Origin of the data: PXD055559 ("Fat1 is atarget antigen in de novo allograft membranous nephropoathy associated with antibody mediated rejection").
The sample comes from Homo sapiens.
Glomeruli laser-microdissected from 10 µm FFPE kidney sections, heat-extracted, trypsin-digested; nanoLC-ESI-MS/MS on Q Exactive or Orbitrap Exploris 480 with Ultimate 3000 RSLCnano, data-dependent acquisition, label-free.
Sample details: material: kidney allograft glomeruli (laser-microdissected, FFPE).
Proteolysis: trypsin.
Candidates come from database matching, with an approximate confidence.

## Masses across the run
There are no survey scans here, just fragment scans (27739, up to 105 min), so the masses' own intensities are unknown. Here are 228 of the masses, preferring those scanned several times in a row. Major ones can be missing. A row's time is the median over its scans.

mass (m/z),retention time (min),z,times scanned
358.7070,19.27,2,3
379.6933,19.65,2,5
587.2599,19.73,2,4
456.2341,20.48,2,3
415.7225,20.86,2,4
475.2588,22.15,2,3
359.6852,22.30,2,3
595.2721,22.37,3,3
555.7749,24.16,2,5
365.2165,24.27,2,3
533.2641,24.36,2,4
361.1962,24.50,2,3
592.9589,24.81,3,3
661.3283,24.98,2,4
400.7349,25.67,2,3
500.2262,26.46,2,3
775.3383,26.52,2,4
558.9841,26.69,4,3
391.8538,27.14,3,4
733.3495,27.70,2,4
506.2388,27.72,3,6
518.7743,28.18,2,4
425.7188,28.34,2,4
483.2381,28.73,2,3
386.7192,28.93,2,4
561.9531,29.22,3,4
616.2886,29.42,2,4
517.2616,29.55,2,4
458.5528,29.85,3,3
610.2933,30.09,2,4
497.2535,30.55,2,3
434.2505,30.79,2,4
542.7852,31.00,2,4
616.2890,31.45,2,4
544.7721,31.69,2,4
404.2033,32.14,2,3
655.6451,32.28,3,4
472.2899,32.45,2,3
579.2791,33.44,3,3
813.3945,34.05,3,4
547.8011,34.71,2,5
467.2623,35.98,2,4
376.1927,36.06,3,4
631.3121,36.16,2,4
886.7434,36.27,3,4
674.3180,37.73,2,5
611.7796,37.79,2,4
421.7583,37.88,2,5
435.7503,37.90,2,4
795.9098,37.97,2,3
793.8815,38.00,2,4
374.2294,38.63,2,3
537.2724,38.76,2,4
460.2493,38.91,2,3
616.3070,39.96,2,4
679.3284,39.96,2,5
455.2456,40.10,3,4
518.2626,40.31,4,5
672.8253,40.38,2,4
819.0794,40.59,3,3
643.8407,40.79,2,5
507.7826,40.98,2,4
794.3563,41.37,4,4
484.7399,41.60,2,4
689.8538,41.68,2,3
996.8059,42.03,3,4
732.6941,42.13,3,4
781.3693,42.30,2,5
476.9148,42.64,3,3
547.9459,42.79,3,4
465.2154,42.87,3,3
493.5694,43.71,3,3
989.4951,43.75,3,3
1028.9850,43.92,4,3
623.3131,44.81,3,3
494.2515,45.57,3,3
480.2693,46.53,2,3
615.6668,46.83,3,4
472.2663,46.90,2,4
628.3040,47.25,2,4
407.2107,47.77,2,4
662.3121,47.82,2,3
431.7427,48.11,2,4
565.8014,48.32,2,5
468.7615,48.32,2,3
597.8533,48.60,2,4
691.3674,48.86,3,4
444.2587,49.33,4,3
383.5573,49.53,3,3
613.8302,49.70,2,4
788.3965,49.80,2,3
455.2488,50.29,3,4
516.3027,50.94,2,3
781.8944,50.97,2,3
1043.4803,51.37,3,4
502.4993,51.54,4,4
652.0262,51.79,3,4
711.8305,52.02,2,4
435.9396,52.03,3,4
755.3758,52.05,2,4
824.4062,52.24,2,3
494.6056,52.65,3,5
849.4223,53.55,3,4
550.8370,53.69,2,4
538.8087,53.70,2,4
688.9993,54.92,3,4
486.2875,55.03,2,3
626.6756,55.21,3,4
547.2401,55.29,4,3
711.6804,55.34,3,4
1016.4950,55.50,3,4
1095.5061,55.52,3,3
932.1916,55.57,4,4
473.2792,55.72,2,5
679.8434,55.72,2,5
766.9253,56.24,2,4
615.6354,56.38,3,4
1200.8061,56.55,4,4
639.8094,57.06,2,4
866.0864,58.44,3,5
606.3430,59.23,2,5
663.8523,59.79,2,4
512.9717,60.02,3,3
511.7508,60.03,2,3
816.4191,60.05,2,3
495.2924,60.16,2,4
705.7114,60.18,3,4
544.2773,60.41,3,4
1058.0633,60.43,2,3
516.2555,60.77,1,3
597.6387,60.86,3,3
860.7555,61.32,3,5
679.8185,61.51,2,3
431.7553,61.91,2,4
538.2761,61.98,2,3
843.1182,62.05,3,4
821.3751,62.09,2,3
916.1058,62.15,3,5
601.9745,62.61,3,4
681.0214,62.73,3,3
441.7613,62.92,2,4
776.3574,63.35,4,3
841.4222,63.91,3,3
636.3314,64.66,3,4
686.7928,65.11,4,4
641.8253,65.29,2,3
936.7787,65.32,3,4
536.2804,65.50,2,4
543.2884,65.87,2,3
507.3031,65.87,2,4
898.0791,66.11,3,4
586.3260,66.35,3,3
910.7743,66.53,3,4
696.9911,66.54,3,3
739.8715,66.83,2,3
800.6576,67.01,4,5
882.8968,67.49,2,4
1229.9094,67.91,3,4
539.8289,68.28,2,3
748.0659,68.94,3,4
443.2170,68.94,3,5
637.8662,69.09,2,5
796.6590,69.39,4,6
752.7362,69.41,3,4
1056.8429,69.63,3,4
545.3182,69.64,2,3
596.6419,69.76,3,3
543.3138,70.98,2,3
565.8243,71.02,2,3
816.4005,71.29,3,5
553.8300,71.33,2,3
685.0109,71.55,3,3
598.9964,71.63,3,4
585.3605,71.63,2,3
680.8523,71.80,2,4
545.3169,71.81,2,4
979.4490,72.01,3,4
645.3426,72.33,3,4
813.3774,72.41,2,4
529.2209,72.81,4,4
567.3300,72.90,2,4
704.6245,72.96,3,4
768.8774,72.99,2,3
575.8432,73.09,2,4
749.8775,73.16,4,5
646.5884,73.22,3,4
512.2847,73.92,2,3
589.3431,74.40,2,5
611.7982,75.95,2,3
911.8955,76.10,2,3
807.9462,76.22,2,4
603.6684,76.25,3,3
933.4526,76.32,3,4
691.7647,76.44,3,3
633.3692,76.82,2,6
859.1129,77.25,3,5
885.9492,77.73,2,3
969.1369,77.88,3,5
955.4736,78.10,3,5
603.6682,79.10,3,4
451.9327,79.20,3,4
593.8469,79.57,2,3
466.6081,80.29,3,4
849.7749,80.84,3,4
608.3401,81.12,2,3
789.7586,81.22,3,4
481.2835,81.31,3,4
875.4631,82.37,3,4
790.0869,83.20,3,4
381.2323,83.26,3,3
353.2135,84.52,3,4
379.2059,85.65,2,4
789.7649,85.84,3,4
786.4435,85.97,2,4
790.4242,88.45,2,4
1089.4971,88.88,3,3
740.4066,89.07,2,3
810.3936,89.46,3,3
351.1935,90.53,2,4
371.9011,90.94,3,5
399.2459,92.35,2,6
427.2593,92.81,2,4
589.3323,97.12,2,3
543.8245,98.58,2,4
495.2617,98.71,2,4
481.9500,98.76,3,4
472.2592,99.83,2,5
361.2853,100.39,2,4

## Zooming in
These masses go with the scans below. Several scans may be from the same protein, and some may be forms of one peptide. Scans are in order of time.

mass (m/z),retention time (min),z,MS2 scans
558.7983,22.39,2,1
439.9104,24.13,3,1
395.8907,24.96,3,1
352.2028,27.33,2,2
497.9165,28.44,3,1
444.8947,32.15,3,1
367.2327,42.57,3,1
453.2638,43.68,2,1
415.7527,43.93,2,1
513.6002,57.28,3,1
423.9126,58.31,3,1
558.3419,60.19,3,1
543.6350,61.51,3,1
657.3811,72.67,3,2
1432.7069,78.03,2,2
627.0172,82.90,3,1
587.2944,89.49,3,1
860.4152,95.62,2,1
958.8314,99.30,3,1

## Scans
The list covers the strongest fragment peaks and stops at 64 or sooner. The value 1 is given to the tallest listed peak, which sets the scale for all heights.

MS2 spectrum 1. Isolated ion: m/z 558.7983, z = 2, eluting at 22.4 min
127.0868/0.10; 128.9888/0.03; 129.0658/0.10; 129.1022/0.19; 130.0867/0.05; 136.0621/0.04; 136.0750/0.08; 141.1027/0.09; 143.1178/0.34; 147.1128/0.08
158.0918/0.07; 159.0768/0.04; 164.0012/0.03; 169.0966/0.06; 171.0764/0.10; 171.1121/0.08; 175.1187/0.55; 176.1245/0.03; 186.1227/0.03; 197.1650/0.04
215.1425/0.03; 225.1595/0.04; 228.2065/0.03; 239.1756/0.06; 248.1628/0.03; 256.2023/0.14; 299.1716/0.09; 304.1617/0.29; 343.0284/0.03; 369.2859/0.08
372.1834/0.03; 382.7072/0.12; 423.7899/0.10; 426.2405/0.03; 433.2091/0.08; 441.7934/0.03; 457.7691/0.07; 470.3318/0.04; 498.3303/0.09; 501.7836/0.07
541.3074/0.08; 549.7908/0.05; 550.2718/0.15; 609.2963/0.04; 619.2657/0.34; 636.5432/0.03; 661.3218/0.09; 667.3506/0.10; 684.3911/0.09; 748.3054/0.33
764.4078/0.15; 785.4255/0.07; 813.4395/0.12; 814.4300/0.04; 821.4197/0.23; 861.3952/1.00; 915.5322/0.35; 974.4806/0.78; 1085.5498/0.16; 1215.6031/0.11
Rank 1: K[+14.0157]LLEGEEER
ID confidence: 90%
Other possibilities: n/a
From: Prelamin-A/C (LMNA, P02545) (or a close relative)
Explained peaks: y7 = 861.3952; y8 = 974.4806; y1 = 175.1187; y5 = 619.2657; y6 = 748.3054; y2 = 304.1617; b2 = 256.2023; b7 = 813.4395; b6 = 684.3911; b4 = 498.3303; y3 = 433.2091; b3 = 369.2859; y1-17 = 158.0918; b2-17 = 239.1756; precursor-18^2 = 549.7908; a4 = 470.3318; a2 = 228.2065

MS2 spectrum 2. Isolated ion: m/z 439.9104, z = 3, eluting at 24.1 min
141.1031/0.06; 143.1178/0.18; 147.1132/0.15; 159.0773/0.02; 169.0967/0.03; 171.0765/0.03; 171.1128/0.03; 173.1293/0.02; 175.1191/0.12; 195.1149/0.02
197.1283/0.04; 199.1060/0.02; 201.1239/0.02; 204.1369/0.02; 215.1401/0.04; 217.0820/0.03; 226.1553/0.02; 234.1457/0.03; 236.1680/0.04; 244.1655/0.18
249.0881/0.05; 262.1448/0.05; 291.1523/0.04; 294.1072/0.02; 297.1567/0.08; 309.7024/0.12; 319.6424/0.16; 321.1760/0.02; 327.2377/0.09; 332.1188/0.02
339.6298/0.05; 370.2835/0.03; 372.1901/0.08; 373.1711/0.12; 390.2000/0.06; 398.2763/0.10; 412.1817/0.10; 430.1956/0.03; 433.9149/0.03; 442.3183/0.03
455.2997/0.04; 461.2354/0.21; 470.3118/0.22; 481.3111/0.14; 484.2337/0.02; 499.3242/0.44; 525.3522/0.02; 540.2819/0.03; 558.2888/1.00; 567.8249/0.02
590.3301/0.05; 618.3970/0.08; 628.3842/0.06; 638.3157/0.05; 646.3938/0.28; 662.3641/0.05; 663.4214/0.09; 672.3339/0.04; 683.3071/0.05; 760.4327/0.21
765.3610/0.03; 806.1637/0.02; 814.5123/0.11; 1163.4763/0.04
Rank 1: AVK[+28.0313]ATFNPAQDK
ID confidence: 90%
Other possibilities: n/a
From: Podocalyxin (PODXL, O00592)
Explained peaks: y5 = 558.2888; b5 = 499.3242; b6 = 646.3938; b7 = 760.4327; y4 = 461.2354; a2 = 143.1178; y1 = 147.1132; b5-18 = 481.3111; y3-17 = 373.1711; b4 = 398.2763; int(PAQD) = 412.1817; b3 = 327.2377; a6 = 618.3970; y3-18 = 372.1901; int(PAQ) = 297.1567; y3 = 390.2000; int(PA-28) = 141.1031; b6-18 = 628.3842; y6 = 672.3339; int(PA) = 169.0967; y5-18 = 540.2819; b2 = 171.1128; a4 = 370.2835

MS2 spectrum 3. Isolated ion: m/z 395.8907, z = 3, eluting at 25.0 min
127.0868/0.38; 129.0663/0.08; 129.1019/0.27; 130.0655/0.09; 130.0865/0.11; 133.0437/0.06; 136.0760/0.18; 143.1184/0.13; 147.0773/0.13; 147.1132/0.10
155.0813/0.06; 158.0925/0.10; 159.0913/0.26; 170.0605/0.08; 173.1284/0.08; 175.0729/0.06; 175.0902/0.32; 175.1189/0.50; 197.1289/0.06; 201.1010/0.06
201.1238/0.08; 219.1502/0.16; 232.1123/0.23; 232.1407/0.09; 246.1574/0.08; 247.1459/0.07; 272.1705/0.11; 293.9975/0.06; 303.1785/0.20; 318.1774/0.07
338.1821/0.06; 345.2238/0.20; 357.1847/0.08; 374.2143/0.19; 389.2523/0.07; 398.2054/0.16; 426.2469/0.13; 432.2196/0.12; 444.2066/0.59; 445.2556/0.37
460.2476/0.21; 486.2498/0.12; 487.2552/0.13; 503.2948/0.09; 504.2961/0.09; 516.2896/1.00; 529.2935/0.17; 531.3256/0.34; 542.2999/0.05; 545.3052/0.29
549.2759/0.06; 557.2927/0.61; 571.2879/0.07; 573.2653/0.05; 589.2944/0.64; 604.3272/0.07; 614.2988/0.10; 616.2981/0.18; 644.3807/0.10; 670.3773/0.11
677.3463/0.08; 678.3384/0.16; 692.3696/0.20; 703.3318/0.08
Rank 1: K[+14.0157]EGDLIAAQAR
ID confidence: 60%
Other possibilities: KE[+14.0157]GDLIAAQAR - 15%; KEGD[+14.0157]LIAAQAR - 10%
From: Prelamin-A/C (LMNA, P02545)
Explained peaks for the leading candidate: y5 = 516.2896; b5 = 557.2927; b4 = 444.2066; y1 = 175.1189; y4 = 445.2556; y3 = 374.2143; b6 = 670.3773; y1-17 = 158.0925; y2 = 246.1574; y3-17 = 357.1847

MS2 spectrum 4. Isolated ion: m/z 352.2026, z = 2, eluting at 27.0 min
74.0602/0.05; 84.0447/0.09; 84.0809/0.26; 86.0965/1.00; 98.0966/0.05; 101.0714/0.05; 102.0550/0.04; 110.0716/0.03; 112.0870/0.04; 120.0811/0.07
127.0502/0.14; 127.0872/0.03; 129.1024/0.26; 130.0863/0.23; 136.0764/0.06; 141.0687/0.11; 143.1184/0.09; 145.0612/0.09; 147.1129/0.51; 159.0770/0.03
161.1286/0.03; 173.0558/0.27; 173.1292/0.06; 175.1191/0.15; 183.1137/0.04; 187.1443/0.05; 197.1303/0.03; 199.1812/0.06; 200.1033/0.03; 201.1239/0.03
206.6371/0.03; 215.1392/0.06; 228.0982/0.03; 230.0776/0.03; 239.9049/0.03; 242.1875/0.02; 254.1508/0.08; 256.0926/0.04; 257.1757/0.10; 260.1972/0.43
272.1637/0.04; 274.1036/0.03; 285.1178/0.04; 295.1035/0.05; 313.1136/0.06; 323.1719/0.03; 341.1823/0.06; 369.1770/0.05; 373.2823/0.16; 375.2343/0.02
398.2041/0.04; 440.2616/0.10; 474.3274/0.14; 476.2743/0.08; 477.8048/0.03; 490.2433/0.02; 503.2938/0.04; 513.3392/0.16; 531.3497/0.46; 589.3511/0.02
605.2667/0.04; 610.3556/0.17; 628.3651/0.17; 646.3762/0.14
Rank 1: GN[+0.9840]GTILK
ID confidence: 98%
Other possibilities: n/a
From: Nephronectin (NPNT, Q6UXI9)
Explained peaks: immonium L/I = 86.0965; y1 = 147.1129; y5 = 531.3497; y2 = 260.1972; b2 = 173.0558; immonium K-17 = 84.0809; y1-18 = 129.1024; y1-17 = 130.0863; y6-18 = 628.3651; y3 = 373.2823; y5-18 = 513.3392; y4 = 474.3274; y6 = 646.3762; y5-18^2 = 257.1757; a2 = 145.0612; b4-18 = 313.1136; int(TI) = 215.1392; int(TI-28) = 187.1443; immonium T = 74.0602; int(N[+0.9840]GT-18) = 256.0926; b3 = 230.0776; int(N[+0.9840]GT) = 274.1036; int(GT) = 159.0770; int(TI-18) = 197.1303; y2-18 = 242.1875

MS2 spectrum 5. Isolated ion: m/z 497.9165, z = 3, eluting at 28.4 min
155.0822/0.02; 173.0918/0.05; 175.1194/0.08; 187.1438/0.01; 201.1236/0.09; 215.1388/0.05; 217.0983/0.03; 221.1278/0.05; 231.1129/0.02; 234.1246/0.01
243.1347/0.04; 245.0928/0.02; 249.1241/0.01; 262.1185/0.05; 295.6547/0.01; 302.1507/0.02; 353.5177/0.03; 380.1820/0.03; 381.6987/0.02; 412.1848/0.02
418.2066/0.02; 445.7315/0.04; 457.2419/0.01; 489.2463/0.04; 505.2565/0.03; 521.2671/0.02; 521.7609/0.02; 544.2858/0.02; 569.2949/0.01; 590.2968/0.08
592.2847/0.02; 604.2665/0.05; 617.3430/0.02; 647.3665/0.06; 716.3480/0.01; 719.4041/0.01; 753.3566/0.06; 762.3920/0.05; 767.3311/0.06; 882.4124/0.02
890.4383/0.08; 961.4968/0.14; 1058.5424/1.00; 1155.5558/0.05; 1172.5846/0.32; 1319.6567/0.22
Rank 1: ATFNPAQDK[+14.0157]C[+57.0215]GIR
ID confidence: 90%
Other possibilities: n/a
From: Podocalyxin (PODXL, O00592)
Explained peaks: y9 = 1058.5424; y10 = 1172.5846; y11 = 1319.6567; y8 = 961.4968; y1 = 175.1194; y5 = 647.3665; int(TF-28) = 221.1278; y6 = 762.3920; b2 = 173.0918; int(FN) = 262.1185; y10-17 = 1155.5558; y7^2 = 445.7315; y4 = 505.2565; b3-18 = 302.1507; y9-17^2 = 521.2671; int(PAQD) = 412.1848; b2-18 = 155.0822; int(TF-18) = 231.1129; y6^2 = 381.6987; int(FN-28) = 234.1246; int(TF) = 249.1241; int(AQDK[+14.0157]) = 457.2419

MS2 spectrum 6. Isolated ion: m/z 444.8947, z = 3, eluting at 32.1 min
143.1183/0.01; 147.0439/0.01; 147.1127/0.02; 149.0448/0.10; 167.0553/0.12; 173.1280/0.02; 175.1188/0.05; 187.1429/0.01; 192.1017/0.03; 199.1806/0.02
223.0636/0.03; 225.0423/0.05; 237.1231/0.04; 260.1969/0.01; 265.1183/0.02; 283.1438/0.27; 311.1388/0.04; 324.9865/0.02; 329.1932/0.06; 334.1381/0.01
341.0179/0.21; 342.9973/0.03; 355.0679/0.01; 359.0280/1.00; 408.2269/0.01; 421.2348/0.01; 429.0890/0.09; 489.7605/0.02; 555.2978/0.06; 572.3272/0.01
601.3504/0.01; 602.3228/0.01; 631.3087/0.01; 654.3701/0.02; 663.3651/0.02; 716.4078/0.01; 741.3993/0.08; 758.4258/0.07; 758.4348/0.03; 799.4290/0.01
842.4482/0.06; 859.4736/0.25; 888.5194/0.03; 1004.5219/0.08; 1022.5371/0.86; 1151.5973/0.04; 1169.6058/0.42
Rank 1: YFYTSVSRPGR
ID confidence: 99%
Other possibilities: n/a
From: HLA class I histocompatibility antigen, B alpha chain (HLA-B, P01889)
Explained peaks: y9 = 1022.5371; y10 = 1169.6058; a2 = 283.1438; y8 = 859.4736; y7-17 = 741.3993; y9-18 = 1004.5219; y7 = 758.4258; y5-17 = 555.2978; y8-17 = 842.4482; y3 = 329.1932; y1 = 175.1188; y10-18 = 1151.5973; int(YT-28) = 237.1231; b2 = 311.1388; y6-17 = 654.3701; int(YT) = 265.1183; y8-18^2 = 421.2348; y5 = 572.3272

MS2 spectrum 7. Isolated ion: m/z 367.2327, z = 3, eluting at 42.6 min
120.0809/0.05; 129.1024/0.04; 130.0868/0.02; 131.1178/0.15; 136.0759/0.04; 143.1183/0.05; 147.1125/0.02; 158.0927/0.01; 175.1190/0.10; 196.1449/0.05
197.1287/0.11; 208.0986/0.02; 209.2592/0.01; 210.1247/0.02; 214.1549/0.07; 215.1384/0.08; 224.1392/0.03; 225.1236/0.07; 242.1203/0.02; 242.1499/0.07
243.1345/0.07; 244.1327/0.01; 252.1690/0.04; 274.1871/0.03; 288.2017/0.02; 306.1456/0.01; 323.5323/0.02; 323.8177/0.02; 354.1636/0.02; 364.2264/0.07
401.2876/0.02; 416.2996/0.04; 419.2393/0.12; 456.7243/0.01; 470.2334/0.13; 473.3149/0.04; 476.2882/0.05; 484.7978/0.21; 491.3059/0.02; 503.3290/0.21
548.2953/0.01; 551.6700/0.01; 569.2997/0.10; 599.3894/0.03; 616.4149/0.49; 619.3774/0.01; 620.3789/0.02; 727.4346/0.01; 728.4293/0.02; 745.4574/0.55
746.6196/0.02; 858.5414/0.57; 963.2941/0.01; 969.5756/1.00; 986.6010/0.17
Rank 1: LQLELSK[+14.0157]VR
ID confidence: 90%
Other possibilities: n/a
From: Prelamin-A/C (LMNA, P02545)
Explained peaks: y8-17 = 969.5756; y7 = 858.5414; y6 = 745.4574; y5 = 616.4149; y4 = 503.3290; y8-18^2 = 484.7978; y8 = 986.6010; y1 = 175.1190; int(LE-28) = 215.1384; y6-18^2 = 364.2264; a2 = 214.1549; b2 = 242.1499; b2-17 = 225.1236; int(LE) = 243.1345; y3 = 416.2996; y4^2 = 252.1690; y5-17 = 599.3894; y2 = 274.1871; b2-18 = 224.1392; y6-17 = 728.4293; y1-17 = 158.0927

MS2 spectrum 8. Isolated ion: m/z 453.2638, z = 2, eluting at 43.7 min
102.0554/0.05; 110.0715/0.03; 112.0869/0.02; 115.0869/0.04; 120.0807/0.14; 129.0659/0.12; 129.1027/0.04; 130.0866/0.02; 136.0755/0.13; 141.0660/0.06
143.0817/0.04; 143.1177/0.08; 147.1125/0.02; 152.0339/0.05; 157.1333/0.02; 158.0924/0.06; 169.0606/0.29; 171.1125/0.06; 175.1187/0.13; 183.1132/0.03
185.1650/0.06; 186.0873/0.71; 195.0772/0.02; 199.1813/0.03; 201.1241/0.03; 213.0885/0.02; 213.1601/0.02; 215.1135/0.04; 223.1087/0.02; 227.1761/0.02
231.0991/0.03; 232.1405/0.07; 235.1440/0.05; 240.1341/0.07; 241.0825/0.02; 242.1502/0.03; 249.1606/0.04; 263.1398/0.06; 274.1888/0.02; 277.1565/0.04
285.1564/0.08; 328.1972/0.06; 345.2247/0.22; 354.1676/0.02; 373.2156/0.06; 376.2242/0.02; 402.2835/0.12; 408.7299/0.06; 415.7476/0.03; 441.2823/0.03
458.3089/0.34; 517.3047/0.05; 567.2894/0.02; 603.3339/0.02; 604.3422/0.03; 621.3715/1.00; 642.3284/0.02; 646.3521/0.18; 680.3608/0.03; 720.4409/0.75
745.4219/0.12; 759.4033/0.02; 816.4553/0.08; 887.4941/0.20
Rank 1: GQVYILGR
ID confidence: 99%
Other possibilities: n/a
From: Argininosuccinate synthase (ASS1, P00966)
Explained peaks: y5 = 621.3715; y6 = 720.4409; b2 = 186.0873; y4 = 458.3089; b2-17 = 169.0606; y3 = 345.2247; y1 = 175.1187; immonium Y = 136.0755; b3 = 285.1564; int(LG-28) = 143.1177; y2 = 232.1405; y3-17 = 328.1972; int(VY) = 263.1398; a2 = 158.0924; int(LG) = 171.1125; int(VY-28) = 235.1440; int(YI) = 277.1565; int(YI-28) = 249.1606; y2-17 = 215.1135; y5-17 = 604.3422; int(IL-28) = 199.1813; y4-17 = 441.2823; immonium R-17 = 112.0869; int(VYI) = 376.2242; int(IL) = 227.1761

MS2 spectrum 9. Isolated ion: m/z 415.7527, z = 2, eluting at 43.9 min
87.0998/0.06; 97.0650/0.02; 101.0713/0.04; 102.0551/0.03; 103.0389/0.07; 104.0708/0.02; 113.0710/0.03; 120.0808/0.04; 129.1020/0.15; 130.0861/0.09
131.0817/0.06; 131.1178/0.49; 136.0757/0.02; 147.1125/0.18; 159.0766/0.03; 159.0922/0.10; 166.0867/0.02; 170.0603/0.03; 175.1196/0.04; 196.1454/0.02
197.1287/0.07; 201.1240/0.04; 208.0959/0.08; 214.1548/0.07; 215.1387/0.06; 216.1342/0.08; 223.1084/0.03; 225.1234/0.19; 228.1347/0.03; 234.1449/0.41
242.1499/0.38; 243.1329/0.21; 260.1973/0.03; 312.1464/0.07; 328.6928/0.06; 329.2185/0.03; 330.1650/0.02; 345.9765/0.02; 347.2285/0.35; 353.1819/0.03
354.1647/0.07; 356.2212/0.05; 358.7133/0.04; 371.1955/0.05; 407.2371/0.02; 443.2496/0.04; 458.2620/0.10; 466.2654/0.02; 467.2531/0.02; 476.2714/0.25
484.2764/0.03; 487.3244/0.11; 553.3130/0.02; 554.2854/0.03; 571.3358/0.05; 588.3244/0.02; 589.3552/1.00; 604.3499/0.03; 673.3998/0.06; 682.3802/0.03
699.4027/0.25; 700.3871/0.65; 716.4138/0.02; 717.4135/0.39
Relative to scan 7, this peptide measures about 269.19 Da lighter. Recurring here: that scan's b2. Shifted by that mass: that scan's y3 to 147.1125 (y1 here), y4 to 234.1449 (y2 here), y5 to 347.2285 (y3 here), y6 to 476.2714 (y4 here), y7 to 589.3552 (y5 here).
Rank 1: LQLELSK
ID confidence: 99%
Other possibilities: n/a
From: Prelamin-A/C (LMNA, P02545) (or a close relative)
Explained peaks: y5 = 589.3552; y6-17 = 700.3871; y2 = 234.1449; y6 = 717.4135; b2 = 242.1499; y3 = 347.2285; y6-18 = 699.4027; y4 = 476.2714; int(LE) = 243.1329; b2-17 = 225.1234; y1 = 147.1125; y1-18 = 129.1020; y4-18 = 458.2620; y1-17 = 130.0861; y2-18 = 216.1342; a2 = 214.1548; int(LE-28) = 215.1387; int(QLE) = 371.1955; int(LS) = 201.1240; int(LELS) = 443.2496; immonium Q = 101.0713; immonium E = 102.0551; int(QLE-18) = 353.1819; y3-18 = 329.2185; b4 = 484.2764; b4-18 = 466.2654; int(ELS) = 330.1650; b4-17 = 467.2531; precursor-17^2 = 407.2371

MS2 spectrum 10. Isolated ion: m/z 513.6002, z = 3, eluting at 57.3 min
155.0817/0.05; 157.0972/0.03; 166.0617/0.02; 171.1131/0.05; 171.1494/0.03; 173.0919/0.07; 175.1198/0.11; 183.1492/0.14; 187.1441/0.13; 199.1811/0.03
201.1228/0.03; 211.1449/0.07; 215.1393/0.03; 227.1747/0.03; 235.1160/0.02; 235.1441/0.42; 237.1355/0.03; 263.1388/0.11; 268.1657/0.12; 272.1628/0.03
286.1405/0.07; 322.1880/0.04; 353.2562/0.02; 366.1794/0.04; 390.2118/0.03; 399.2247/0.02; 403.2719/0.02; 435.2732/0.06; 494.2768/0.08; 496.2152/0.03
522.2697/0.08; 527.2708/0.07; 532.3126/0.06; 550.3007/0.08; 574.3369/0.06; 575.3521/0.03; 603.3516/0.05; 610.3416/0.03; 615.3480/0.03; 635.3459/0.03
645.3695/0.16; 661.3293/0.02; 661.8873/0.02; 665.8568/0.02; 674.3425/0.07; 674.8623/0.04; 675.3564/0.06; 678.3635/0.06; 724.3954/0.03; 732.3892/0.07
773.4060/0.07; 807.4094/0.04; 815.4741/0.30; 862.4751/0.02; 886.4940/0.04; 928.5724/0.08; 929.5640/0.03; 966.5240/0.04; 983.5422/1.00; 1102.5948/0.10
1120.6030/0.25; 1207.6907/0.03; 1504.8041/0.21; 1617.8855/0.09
Rank 1: K[+14.0157]LFEAEEQDLFR
ID confidence: 35%
Other possibilities: n/a
From: EH domain-containing protein 3 (EHD3, Q9NZN3), if the peptide is right
Explained peaks: y1 = 175.1198; y4 = 550.3007; b6 = 732.3892; b4 = 532.3126; y5 = 678.3635; y3 = 435.2732; b5 = 603.3516; y2 = 322.1880; y6 = 807.4094; y5-17 = 661.3293; b3 = 403.2719

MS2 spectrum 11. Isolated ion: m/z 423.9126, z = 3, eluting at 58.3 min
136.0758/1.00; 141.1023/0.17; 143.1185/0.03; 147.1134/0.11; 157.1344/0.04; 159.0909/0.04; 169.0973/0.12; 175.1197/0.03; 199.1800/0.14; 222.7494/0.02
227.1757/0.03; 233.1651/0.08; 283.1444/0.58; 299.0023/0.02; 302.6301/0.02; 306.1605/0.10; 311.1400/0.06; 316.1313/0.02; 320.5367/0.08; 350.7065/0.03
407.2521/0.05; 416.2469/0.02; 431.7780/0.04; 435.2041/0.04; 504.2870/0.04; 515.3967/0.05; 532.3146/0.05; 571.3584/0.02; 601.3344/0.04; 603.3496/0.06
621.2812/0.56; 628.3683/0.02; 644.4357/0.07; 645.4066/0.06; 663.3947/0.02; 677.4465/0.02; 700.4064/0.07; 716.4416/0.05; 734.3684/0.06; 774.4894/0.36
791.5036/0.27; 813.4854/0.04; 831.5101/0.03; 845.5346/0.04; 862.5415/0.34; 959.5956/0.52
Rank 1: YFPAFEK[+28.0313]VLK
ID confidence: 85%
Other possibilities: n/a
From: Glutathione S-transferase A1 (GSTA1, P08263) (or a close relative)
Explained peaks: immonium Y = 136.0758; a2 = 283.1444; y8 = 959.5956; y7 = 862.5415; y6 = 791.5036; int(PA-28) = 141.1023; int(PA) = 169.0973; y1 = 147.1134; y8^3 = 320.5367; int(PAFEK[+28.0313]V) = 700.4064; y5 = 644.4357; b2 = 311.1400; y4 = 515.3967; int(FEK[+28.0313]V) = 532.3146; int(PAFEK[+28.0313]) = 601.3344; y7^2 = 431.7780; int(AFEK[+28.0313]) = 504.2870

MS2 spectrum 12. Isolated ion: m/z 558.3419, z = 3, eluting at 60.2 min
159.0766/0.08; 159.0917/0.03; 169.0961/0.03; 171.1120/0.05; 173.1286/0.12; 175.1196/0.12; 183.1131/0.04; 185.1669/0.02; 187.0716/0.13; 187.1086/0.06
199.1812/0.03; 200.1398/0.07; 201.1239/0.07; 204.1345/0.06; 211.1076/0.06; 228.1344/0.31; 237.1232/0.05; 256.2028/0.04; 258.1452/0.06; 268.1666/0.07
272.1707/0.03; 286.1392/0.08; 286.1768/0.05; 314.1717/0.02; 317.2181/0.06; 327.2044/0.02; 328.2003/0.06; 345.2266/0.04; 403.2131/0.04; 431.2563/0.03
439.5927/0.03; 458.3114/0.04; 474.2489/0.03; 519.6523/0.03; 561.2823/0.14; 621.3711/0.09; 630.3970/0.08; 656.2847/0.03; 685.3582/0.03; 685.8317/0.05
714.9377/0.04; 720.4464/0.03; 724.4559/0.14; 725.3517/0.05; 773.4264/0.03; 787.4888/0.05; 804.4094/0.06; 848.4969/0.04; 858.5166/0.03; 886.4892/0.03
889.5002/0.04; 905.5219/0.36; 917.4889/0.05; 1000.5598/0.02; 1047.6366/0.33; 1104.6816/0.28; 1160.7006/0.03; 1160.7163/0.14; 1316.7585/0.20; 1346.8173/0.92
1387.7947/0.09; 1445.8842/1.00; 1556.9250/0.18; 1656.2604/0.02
Against scan 8, the neutral mass is about 767.49 Da heavier. The peaks in common include scan 8's y1, y3, y4, y5 and y6.
Rank 1: VQVSVLK[+14.0157]GQVYILGR
ID confidence: 90%
Other possibilities: n/a
From: Argininosuccinate synthase (ASS1, P00966)
Explained peaks: y13 = 1445.8842; y12 = 1346.8173; y8 = 905.5219; y9 = 1047.6366; b2 = 228.1344; y14-17 = 1556.9250; y10 = 1160.7163; y1 = 175.1196; y5 = 621.3711; y11^2 = 630.3970; int(VSV-18) = 268.1666; a2 = 200.1398; b2-17 = 211.1076; int(VS) = 187.1086; y3-17 = 328.2003; y14^2 = 787.4888; int(VSV) = 286.1768; int(LG) = 171.1120; int(LK[+14.0157]) = 256.2028; y4 = 458.3114; y3 = 345.2266; y13-17^2 = 714.9377; y7 = 848.4969; int(VS-18) = 169.0961; y6 = 720.4464; b3 = 327.2044

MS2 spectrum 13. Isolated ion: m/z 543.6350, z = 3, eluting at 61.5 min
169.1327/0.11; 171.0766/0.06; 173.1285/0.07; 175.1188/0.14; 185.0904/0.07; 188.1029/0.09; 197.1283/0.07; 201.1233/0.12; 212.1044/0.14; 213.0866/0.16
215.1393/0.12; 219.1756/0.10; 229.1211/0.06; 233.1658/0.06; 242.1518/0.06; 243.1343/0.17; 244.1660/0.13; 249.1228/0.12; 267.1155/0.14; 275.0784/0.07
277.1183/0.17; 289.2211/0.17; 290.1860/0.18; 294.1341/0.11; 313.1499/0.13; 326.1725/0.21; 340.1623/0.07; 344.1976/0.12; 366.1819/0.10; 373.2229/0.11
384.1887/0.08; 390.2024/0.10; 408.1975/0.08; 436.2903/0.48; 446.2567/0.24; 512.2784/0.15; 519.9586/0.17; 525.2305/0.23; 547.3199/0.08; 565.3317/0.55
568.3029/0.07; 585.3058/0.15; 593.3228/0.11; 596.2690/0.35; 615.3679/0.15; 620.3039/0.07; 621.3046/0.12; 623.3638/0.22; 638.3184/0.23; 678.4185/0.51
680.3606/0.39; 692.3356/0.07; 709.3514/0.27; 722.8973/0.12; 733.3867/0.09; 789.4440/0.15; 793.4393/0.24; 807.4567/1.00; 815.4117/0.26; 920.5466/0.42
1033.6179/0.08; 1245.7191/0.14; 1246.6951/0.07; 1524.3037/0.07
Rank 1: APNTPDILEIEFK[+14.0157]K
ID confidence: 80%
Other possibilities: APNTPDILEIEFKK[+14.0157] - 10%
From: Argininosuccinate synthase (ASS1, P00966)
Explained peaks for the leading candidate: y6 = 807.4567; y4 = 565.3317; y5 = 678.4185; y3 = 436.2903; y7 = 920.5466; b6 = 596.2690; b7 = 709.3514; int(PNTPD) = 525.2305; int(PNTPDI) = 638.3184; y10^2 = 623.3638; int(PDI) = 326.1725; int(FK[+14.0157]) = 290.1860; int(EF) = 277.1183; y13^3 = 519.9586; y2 = 289.2211; int(LE) = 243.1343; int(PD) = 213.0866; y6-18 = 789.4440; int(PN) = 212.1044; y10 = 1245.7191; int(PNT) = 313.1499; int(LE-28) = 215.1393; int(EF-28) = 249.1228; b4-18 = 366.1819; int(IEF) = 390.2024; b13-17^2 = 733.3867; b4 = 384.1887; y8 = 1033.6179; y4-18 = 547.3199; int(PD-28) = 185.0904; b7-17 = 692.3356

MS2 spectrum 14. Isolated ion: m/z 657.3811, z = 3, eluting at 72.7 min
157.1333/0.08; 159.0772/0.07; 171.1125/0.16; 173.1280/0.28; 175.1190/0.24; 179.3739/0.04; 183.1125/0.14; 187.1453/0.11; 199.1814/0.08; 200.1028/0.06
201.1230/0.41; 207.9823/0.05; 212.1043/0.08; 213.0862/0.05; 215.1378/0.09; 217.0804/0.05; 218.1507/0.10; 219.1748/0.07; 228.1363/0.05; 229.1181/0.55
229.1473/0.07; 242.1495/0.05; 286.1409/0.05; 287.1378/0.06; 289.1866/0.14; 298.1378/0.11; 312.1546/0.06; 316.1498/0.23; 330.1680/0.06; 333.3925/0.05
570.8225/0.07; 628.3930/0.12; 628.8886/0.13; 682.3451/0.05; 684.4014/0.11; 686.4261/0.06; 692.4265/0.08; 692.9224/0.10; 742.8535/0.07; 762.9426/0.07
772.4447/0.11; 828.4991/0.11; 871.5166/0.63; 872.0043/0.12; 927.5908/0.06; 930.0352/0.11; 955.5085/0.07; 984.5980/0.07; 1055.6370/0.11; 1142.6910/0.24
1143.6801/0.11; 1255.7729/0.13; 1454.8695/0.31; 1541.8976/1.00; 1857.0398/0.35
Rank 1: IDSLSAQLSQLQK[+28.0313]QLAAK
ID confidence: 80%
Other possibilities: n/a
From: Prelamin-A/C (LMNA, P02545), if the peptide is right
Explained peaks: y14 = 1541.8976; y16^2 = 871.5166; b2 = 229.1181; a2 = 201.1230; y17 = 1857.0398; y13 = 1454.8695; y10 = 1142.6910; b3 = 316.1498; y3 = 289.1866; y11 = 1255.7729; y11^2 = 628.3930; b3-18 = 298.1378; y12^2+i = 692.9224; y2 = 218.1507; y12^2 = 692.4265; int(SA) = 159.0772; y14-17^2 = 762.9426; y8 = 927.5908; int(AQ) = 200.1028; int(QL) = 242.1495

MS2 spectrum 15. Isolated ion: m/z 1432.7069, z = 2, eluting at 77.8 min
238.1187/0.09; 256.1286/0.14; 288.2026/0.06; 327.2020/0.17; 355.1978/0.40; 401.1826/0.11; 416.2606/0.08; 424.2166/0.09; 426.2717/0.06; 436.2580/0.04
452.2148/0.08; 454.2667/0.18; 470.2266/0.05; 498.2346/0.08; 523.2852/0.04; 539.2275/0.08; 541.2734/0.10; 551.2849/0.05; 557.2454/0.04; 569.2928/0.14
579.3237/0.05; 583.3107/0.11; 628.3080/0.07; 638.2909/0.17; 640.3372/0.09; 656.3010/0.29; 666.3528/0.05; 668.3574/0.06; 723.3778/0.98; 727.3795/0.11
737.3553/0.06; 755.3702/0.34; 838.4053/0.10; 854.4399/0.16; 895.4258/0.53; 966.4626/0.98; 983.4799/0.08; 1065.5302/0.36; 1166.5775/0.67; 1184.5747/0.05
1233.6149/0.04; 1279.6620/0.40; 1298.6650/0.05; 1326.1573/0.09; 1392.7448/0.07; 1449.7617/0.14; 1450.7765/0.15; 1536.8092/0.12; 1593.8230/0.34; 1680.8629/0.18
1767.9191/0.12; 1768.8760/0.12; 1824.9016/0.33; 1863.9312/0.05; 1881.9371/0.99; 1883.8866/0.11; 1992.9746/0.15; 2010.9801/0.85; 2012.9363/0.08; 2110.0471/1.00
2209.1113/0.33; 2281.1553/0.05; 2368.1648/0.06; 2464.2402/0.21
Rank 1: DREPKEIEWDDLAQLPFLTM[+15.9949]C[+57.0215]LK at M+1
ID confidence: 15%
Other possibilities: DREPKEIEWDDLAQLPFLTM[+15.9949]C[+57.0215]IK at M+1 - 15%
From: Cytochrome P450 4F8 (CYP4F8, P98187) (or a close relative), if the peptide is right
Explained peaks for the leading candidate: b9-17 = 1166.5775; b6 = 755.3702; y14 = 1680.8629; y12 = 1450.7765; a6 = 727.3795; b3 = 401.1826; b4 = 498.2346; b6-18 = 737.3553

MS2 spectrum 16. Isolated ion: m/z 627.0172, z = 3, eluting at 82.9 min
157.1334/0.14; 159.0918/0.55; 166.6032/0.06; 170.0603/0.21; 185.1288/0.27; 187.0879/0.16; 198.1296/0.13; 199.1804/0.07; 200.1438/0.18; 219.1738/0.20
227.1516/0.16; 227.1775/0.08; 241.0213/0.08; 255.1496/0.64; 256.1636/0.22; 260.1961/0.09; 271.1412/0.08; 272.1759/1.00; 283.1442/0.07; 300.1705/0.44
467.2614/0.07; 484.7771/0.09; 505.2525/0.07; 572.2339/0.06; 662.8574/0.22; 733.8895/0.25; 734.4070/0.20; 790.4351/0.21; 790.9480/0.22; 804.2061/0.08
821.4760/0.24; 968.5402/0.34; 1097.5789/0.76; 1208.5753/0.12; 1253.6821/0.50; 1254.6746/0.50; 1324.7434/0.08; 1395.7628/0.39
Rank 1: WLLAAAGVEFE[+14.0157]EK[+14.0157]FIK
ID confidence: 40%
Other possibilities: WLLAAAGVEFEE[+14.0157]K[+14.0157]FIK - 40%; WLLAAAGVEFE[+14.0157]E[+14.0157]KFIK - 10%
From: Glutathione S-transferase A1 (GSTA1, P08263) (or a close relative)
Explained peaks for the leading candidate: a2 = 272.1759; y8 = 1097.5789; immonium W = 159.0918; y10+i = 1254.6746; y10 = 1253.6821; b2 = 300.1705; y12 = 1395.7628; y7 = 968.5402; int(LA) = 185.1288; y13^2 = 733.8895; y6 = 821.4760; int(LAA) = 256.1636; y11^2 = 662.8574; y14^2 = 790.4351; int(LA-28) = 157.1334; y2 = 260.1961; y7^2 = 484.7771; int(AAAG) = 271.1412

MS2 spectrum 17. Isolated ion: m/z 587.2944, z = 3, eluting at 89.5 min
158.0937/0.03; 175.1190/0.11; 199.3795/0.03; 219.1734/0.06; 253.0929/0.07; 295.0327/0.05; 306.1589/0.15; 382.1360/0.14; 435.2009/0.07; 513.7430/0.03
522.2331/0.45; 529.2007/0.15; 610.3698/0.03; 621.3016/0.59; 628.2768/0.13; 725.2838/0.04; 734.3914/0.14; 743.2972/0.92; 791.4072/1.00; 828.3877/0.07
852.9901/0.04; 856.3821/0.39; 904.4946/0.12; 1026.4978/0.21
Rank 1: DHEFVDILGLVSEMR
ID confidence: 99%
Other possibilities: n/a
From: Receptor-type tyrosine-protein phosphatase O (PTPRO, Q16827)
Explained peaks: y7 = 791.4072; b6 = 743.2972; y5 = 621.3016; y4 = 522.2331; b7 = 856.3821; b9 = 1026.4978; y2 = 306.1589; b4 = 529.2007; b3 = 382.1360; y6 = 734.3914; b5 = 628.2768; y8 = 904.4946; y1 = 175.1190; y3 = 435.2009; b2 = 253.0929; a7 = 828.3877; b6-18 = 725.2838; b9^2 = 513.7430; y1-17 = 158.0937

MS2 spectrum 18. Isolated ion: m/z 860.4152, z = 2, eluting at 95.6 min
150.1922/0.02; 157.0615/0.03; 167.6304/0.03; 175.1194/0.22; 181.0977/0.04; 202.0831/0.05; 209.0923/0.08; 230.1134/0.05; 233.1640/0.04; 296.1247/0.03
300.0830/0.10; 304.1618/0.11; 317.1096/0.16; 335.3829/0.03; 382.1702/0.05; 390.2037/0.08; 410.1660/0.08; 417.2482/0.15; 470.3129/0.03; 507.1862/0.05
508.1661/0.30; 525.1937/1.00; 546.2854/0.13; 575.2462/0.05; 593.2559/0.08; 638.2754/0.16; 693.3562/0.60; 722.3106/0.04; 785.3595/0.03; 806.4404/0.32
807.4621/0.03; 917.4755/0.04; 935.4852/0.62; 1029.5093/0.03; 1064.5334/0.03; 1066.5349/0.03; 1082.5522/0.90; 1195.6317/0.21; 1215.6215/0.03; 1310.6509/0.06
Rank 1: [-17.0265]-QPSNDLFEIFEIER
ID confidence: 99%
Other possibilities: n/a
From: Nephronectin (NPNT, Q6UXI9)
Explained peaks: b5 = 525.1937; y8 = 1082.5522; y7 = 935.4852; y5 = 693.3562; y6 = 806.4404; b5-17 = 508.1661; y1 = 175.1194; y9 = 1195.6317; int(SND) = 317.1096; b6 = 638.2754; y3 = 417.2482; y4 = 546.2854; y2 = 304.1618; b2 = 209.0923; b4 = 410.1660; int(LFE) = 390.2037; y10 = 1310.6509; int(SN) = 202.0831; a4 = 382.1702; b5-18 = 507.1862; a2 = 181.0977; y7-18 = 917.4755; y8-18 = 1064.5334; b3 = 296.1247

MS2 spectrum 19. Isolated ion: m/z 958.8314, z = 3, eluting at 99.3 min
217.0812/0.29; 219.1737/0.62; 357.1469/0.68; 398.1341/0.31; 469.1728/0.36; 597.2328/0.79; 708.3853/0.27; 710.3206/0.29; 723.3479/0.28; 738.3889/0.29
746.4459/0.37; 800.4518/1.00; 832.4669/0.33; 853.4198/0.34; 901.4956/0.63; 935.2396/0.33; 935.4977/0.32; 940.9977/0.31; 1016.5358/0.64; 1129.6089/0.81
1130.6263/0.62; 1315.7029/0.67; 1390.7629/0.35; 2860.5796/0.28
Rank 1: FVC[+47.9847]AQLPNPVLESISVIDTPGILSGEK
ID confidence: 40%
Other possibilities: n/a
From: EH domain-containing protein 3 (EHD3, Q9NZN3), if the peptide is right
Explained peaks: y8 = 800.4518; y11 = 1129.6089; b5 = 597.2328; y13 = 1315.7029; y10 = 1016.5358; y9 = 901.4956; y22-18^2 = 1130.6263; b4 = 469.1728; b3 = 398.1341; b6 = 710.3206; int(ES) = 217.0812

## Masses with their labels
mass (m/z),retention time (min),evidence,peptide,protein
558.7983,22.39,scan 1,K[+14.0157]LLEGEEER,LMNA (or a close relative)
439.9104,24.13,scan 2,AVK[+28.0313]ATFNPAQDK,PODXL
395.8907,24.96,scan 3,K[+14.0157]EGDLIAAQAR (site uncertain),LMNA
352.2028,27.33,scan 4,GN[+0.9840]GTILK,NPNT
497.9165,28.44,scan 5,ATFNPAQDK[+14.0157]C[+57.0215]GIR,PODXL
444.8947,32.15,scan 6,YFYTSVSRPGR,HLA-B
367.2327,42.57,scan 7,LQLELSK[+14.0157]VR,LMNA
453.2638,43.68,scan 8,GQVYILGR,ASS1
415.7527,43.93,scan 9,LQLELSK,LMNA (or a close relative)
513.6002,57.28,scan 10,K[+14.0157]LFEAEEQDLFR (only a guess),"EHD3, if the peptide is right"
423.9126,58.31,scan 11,YFPAFEK[+28.0313]VLK,GSTA1 (or a close relative)
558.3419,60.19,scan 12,VQVSVLK[+14.0157]GQVYILGR,ASS1
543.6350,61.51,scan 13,APNTPDILEIEFK[+14.0157]K (site uncertain),ASS1
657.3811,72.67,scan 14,IDSLSAQLSQLQK[+28.0313]QLAAK (uncertain),"LMNA, if the peptide is right"
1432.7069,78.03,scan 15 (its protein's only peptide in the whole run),DREPKEIEWDDLAQLPFLTM[+15.9949]C[+57.0215]LK at M+1 (only a guess),"CYP4F8 (or a close relative), if the peptide is right (rests on one peptide)"
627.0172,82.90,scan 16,WLLAAAGVEFE[+14.0157]EK[+14.0157]FIK (site uncertain),GSTA1 (or a close relative)
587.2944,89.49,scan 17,DHEFVDILGLVSEMR,PTPRO
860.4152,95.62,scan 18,[-17.0265]-QPSNDLFEIFEIER,NPNT
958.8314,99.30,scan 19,FVC[+47.9847]AQLPNPVLESISVIDTPGILSGEK (only a guess),"EHD3, if the peptide is right"

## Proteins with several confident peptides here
- Scans 1, 3, 7 and 9: 4 peptides of Prelamin-A/C (LMNA, P02545). These scans cover residues 102-110, 123-133 and 378-386 of its 664 residues. 2 of the peptides could also come from a close relative. Scan 14 may belong here too.
- Scans 2 and 5: 2 peptides of Podocalyxin (PODXL, O00592). These scans cover residues 383-398 of its 558 residues.
- Scans 4 and 18: 2 peptides of Nephronectin (NPNT, Q6UXI9). These scans cover residues 272-278 and 390-403 of its 565 residues.
- Scans 8, 12 and 13: 3 peptides of Argininosuccinate synthase (ASS1, P00966). These scans cover residues 216-229 and 349-363 of its 412 residues.
- Scans 11 and 16: 2 peptides of Glutathione S-transferase A1 (GSTA1, P08263). These scans cover residues 21-36 and 132-141 of its 222 residues. Each could also come from a close relative.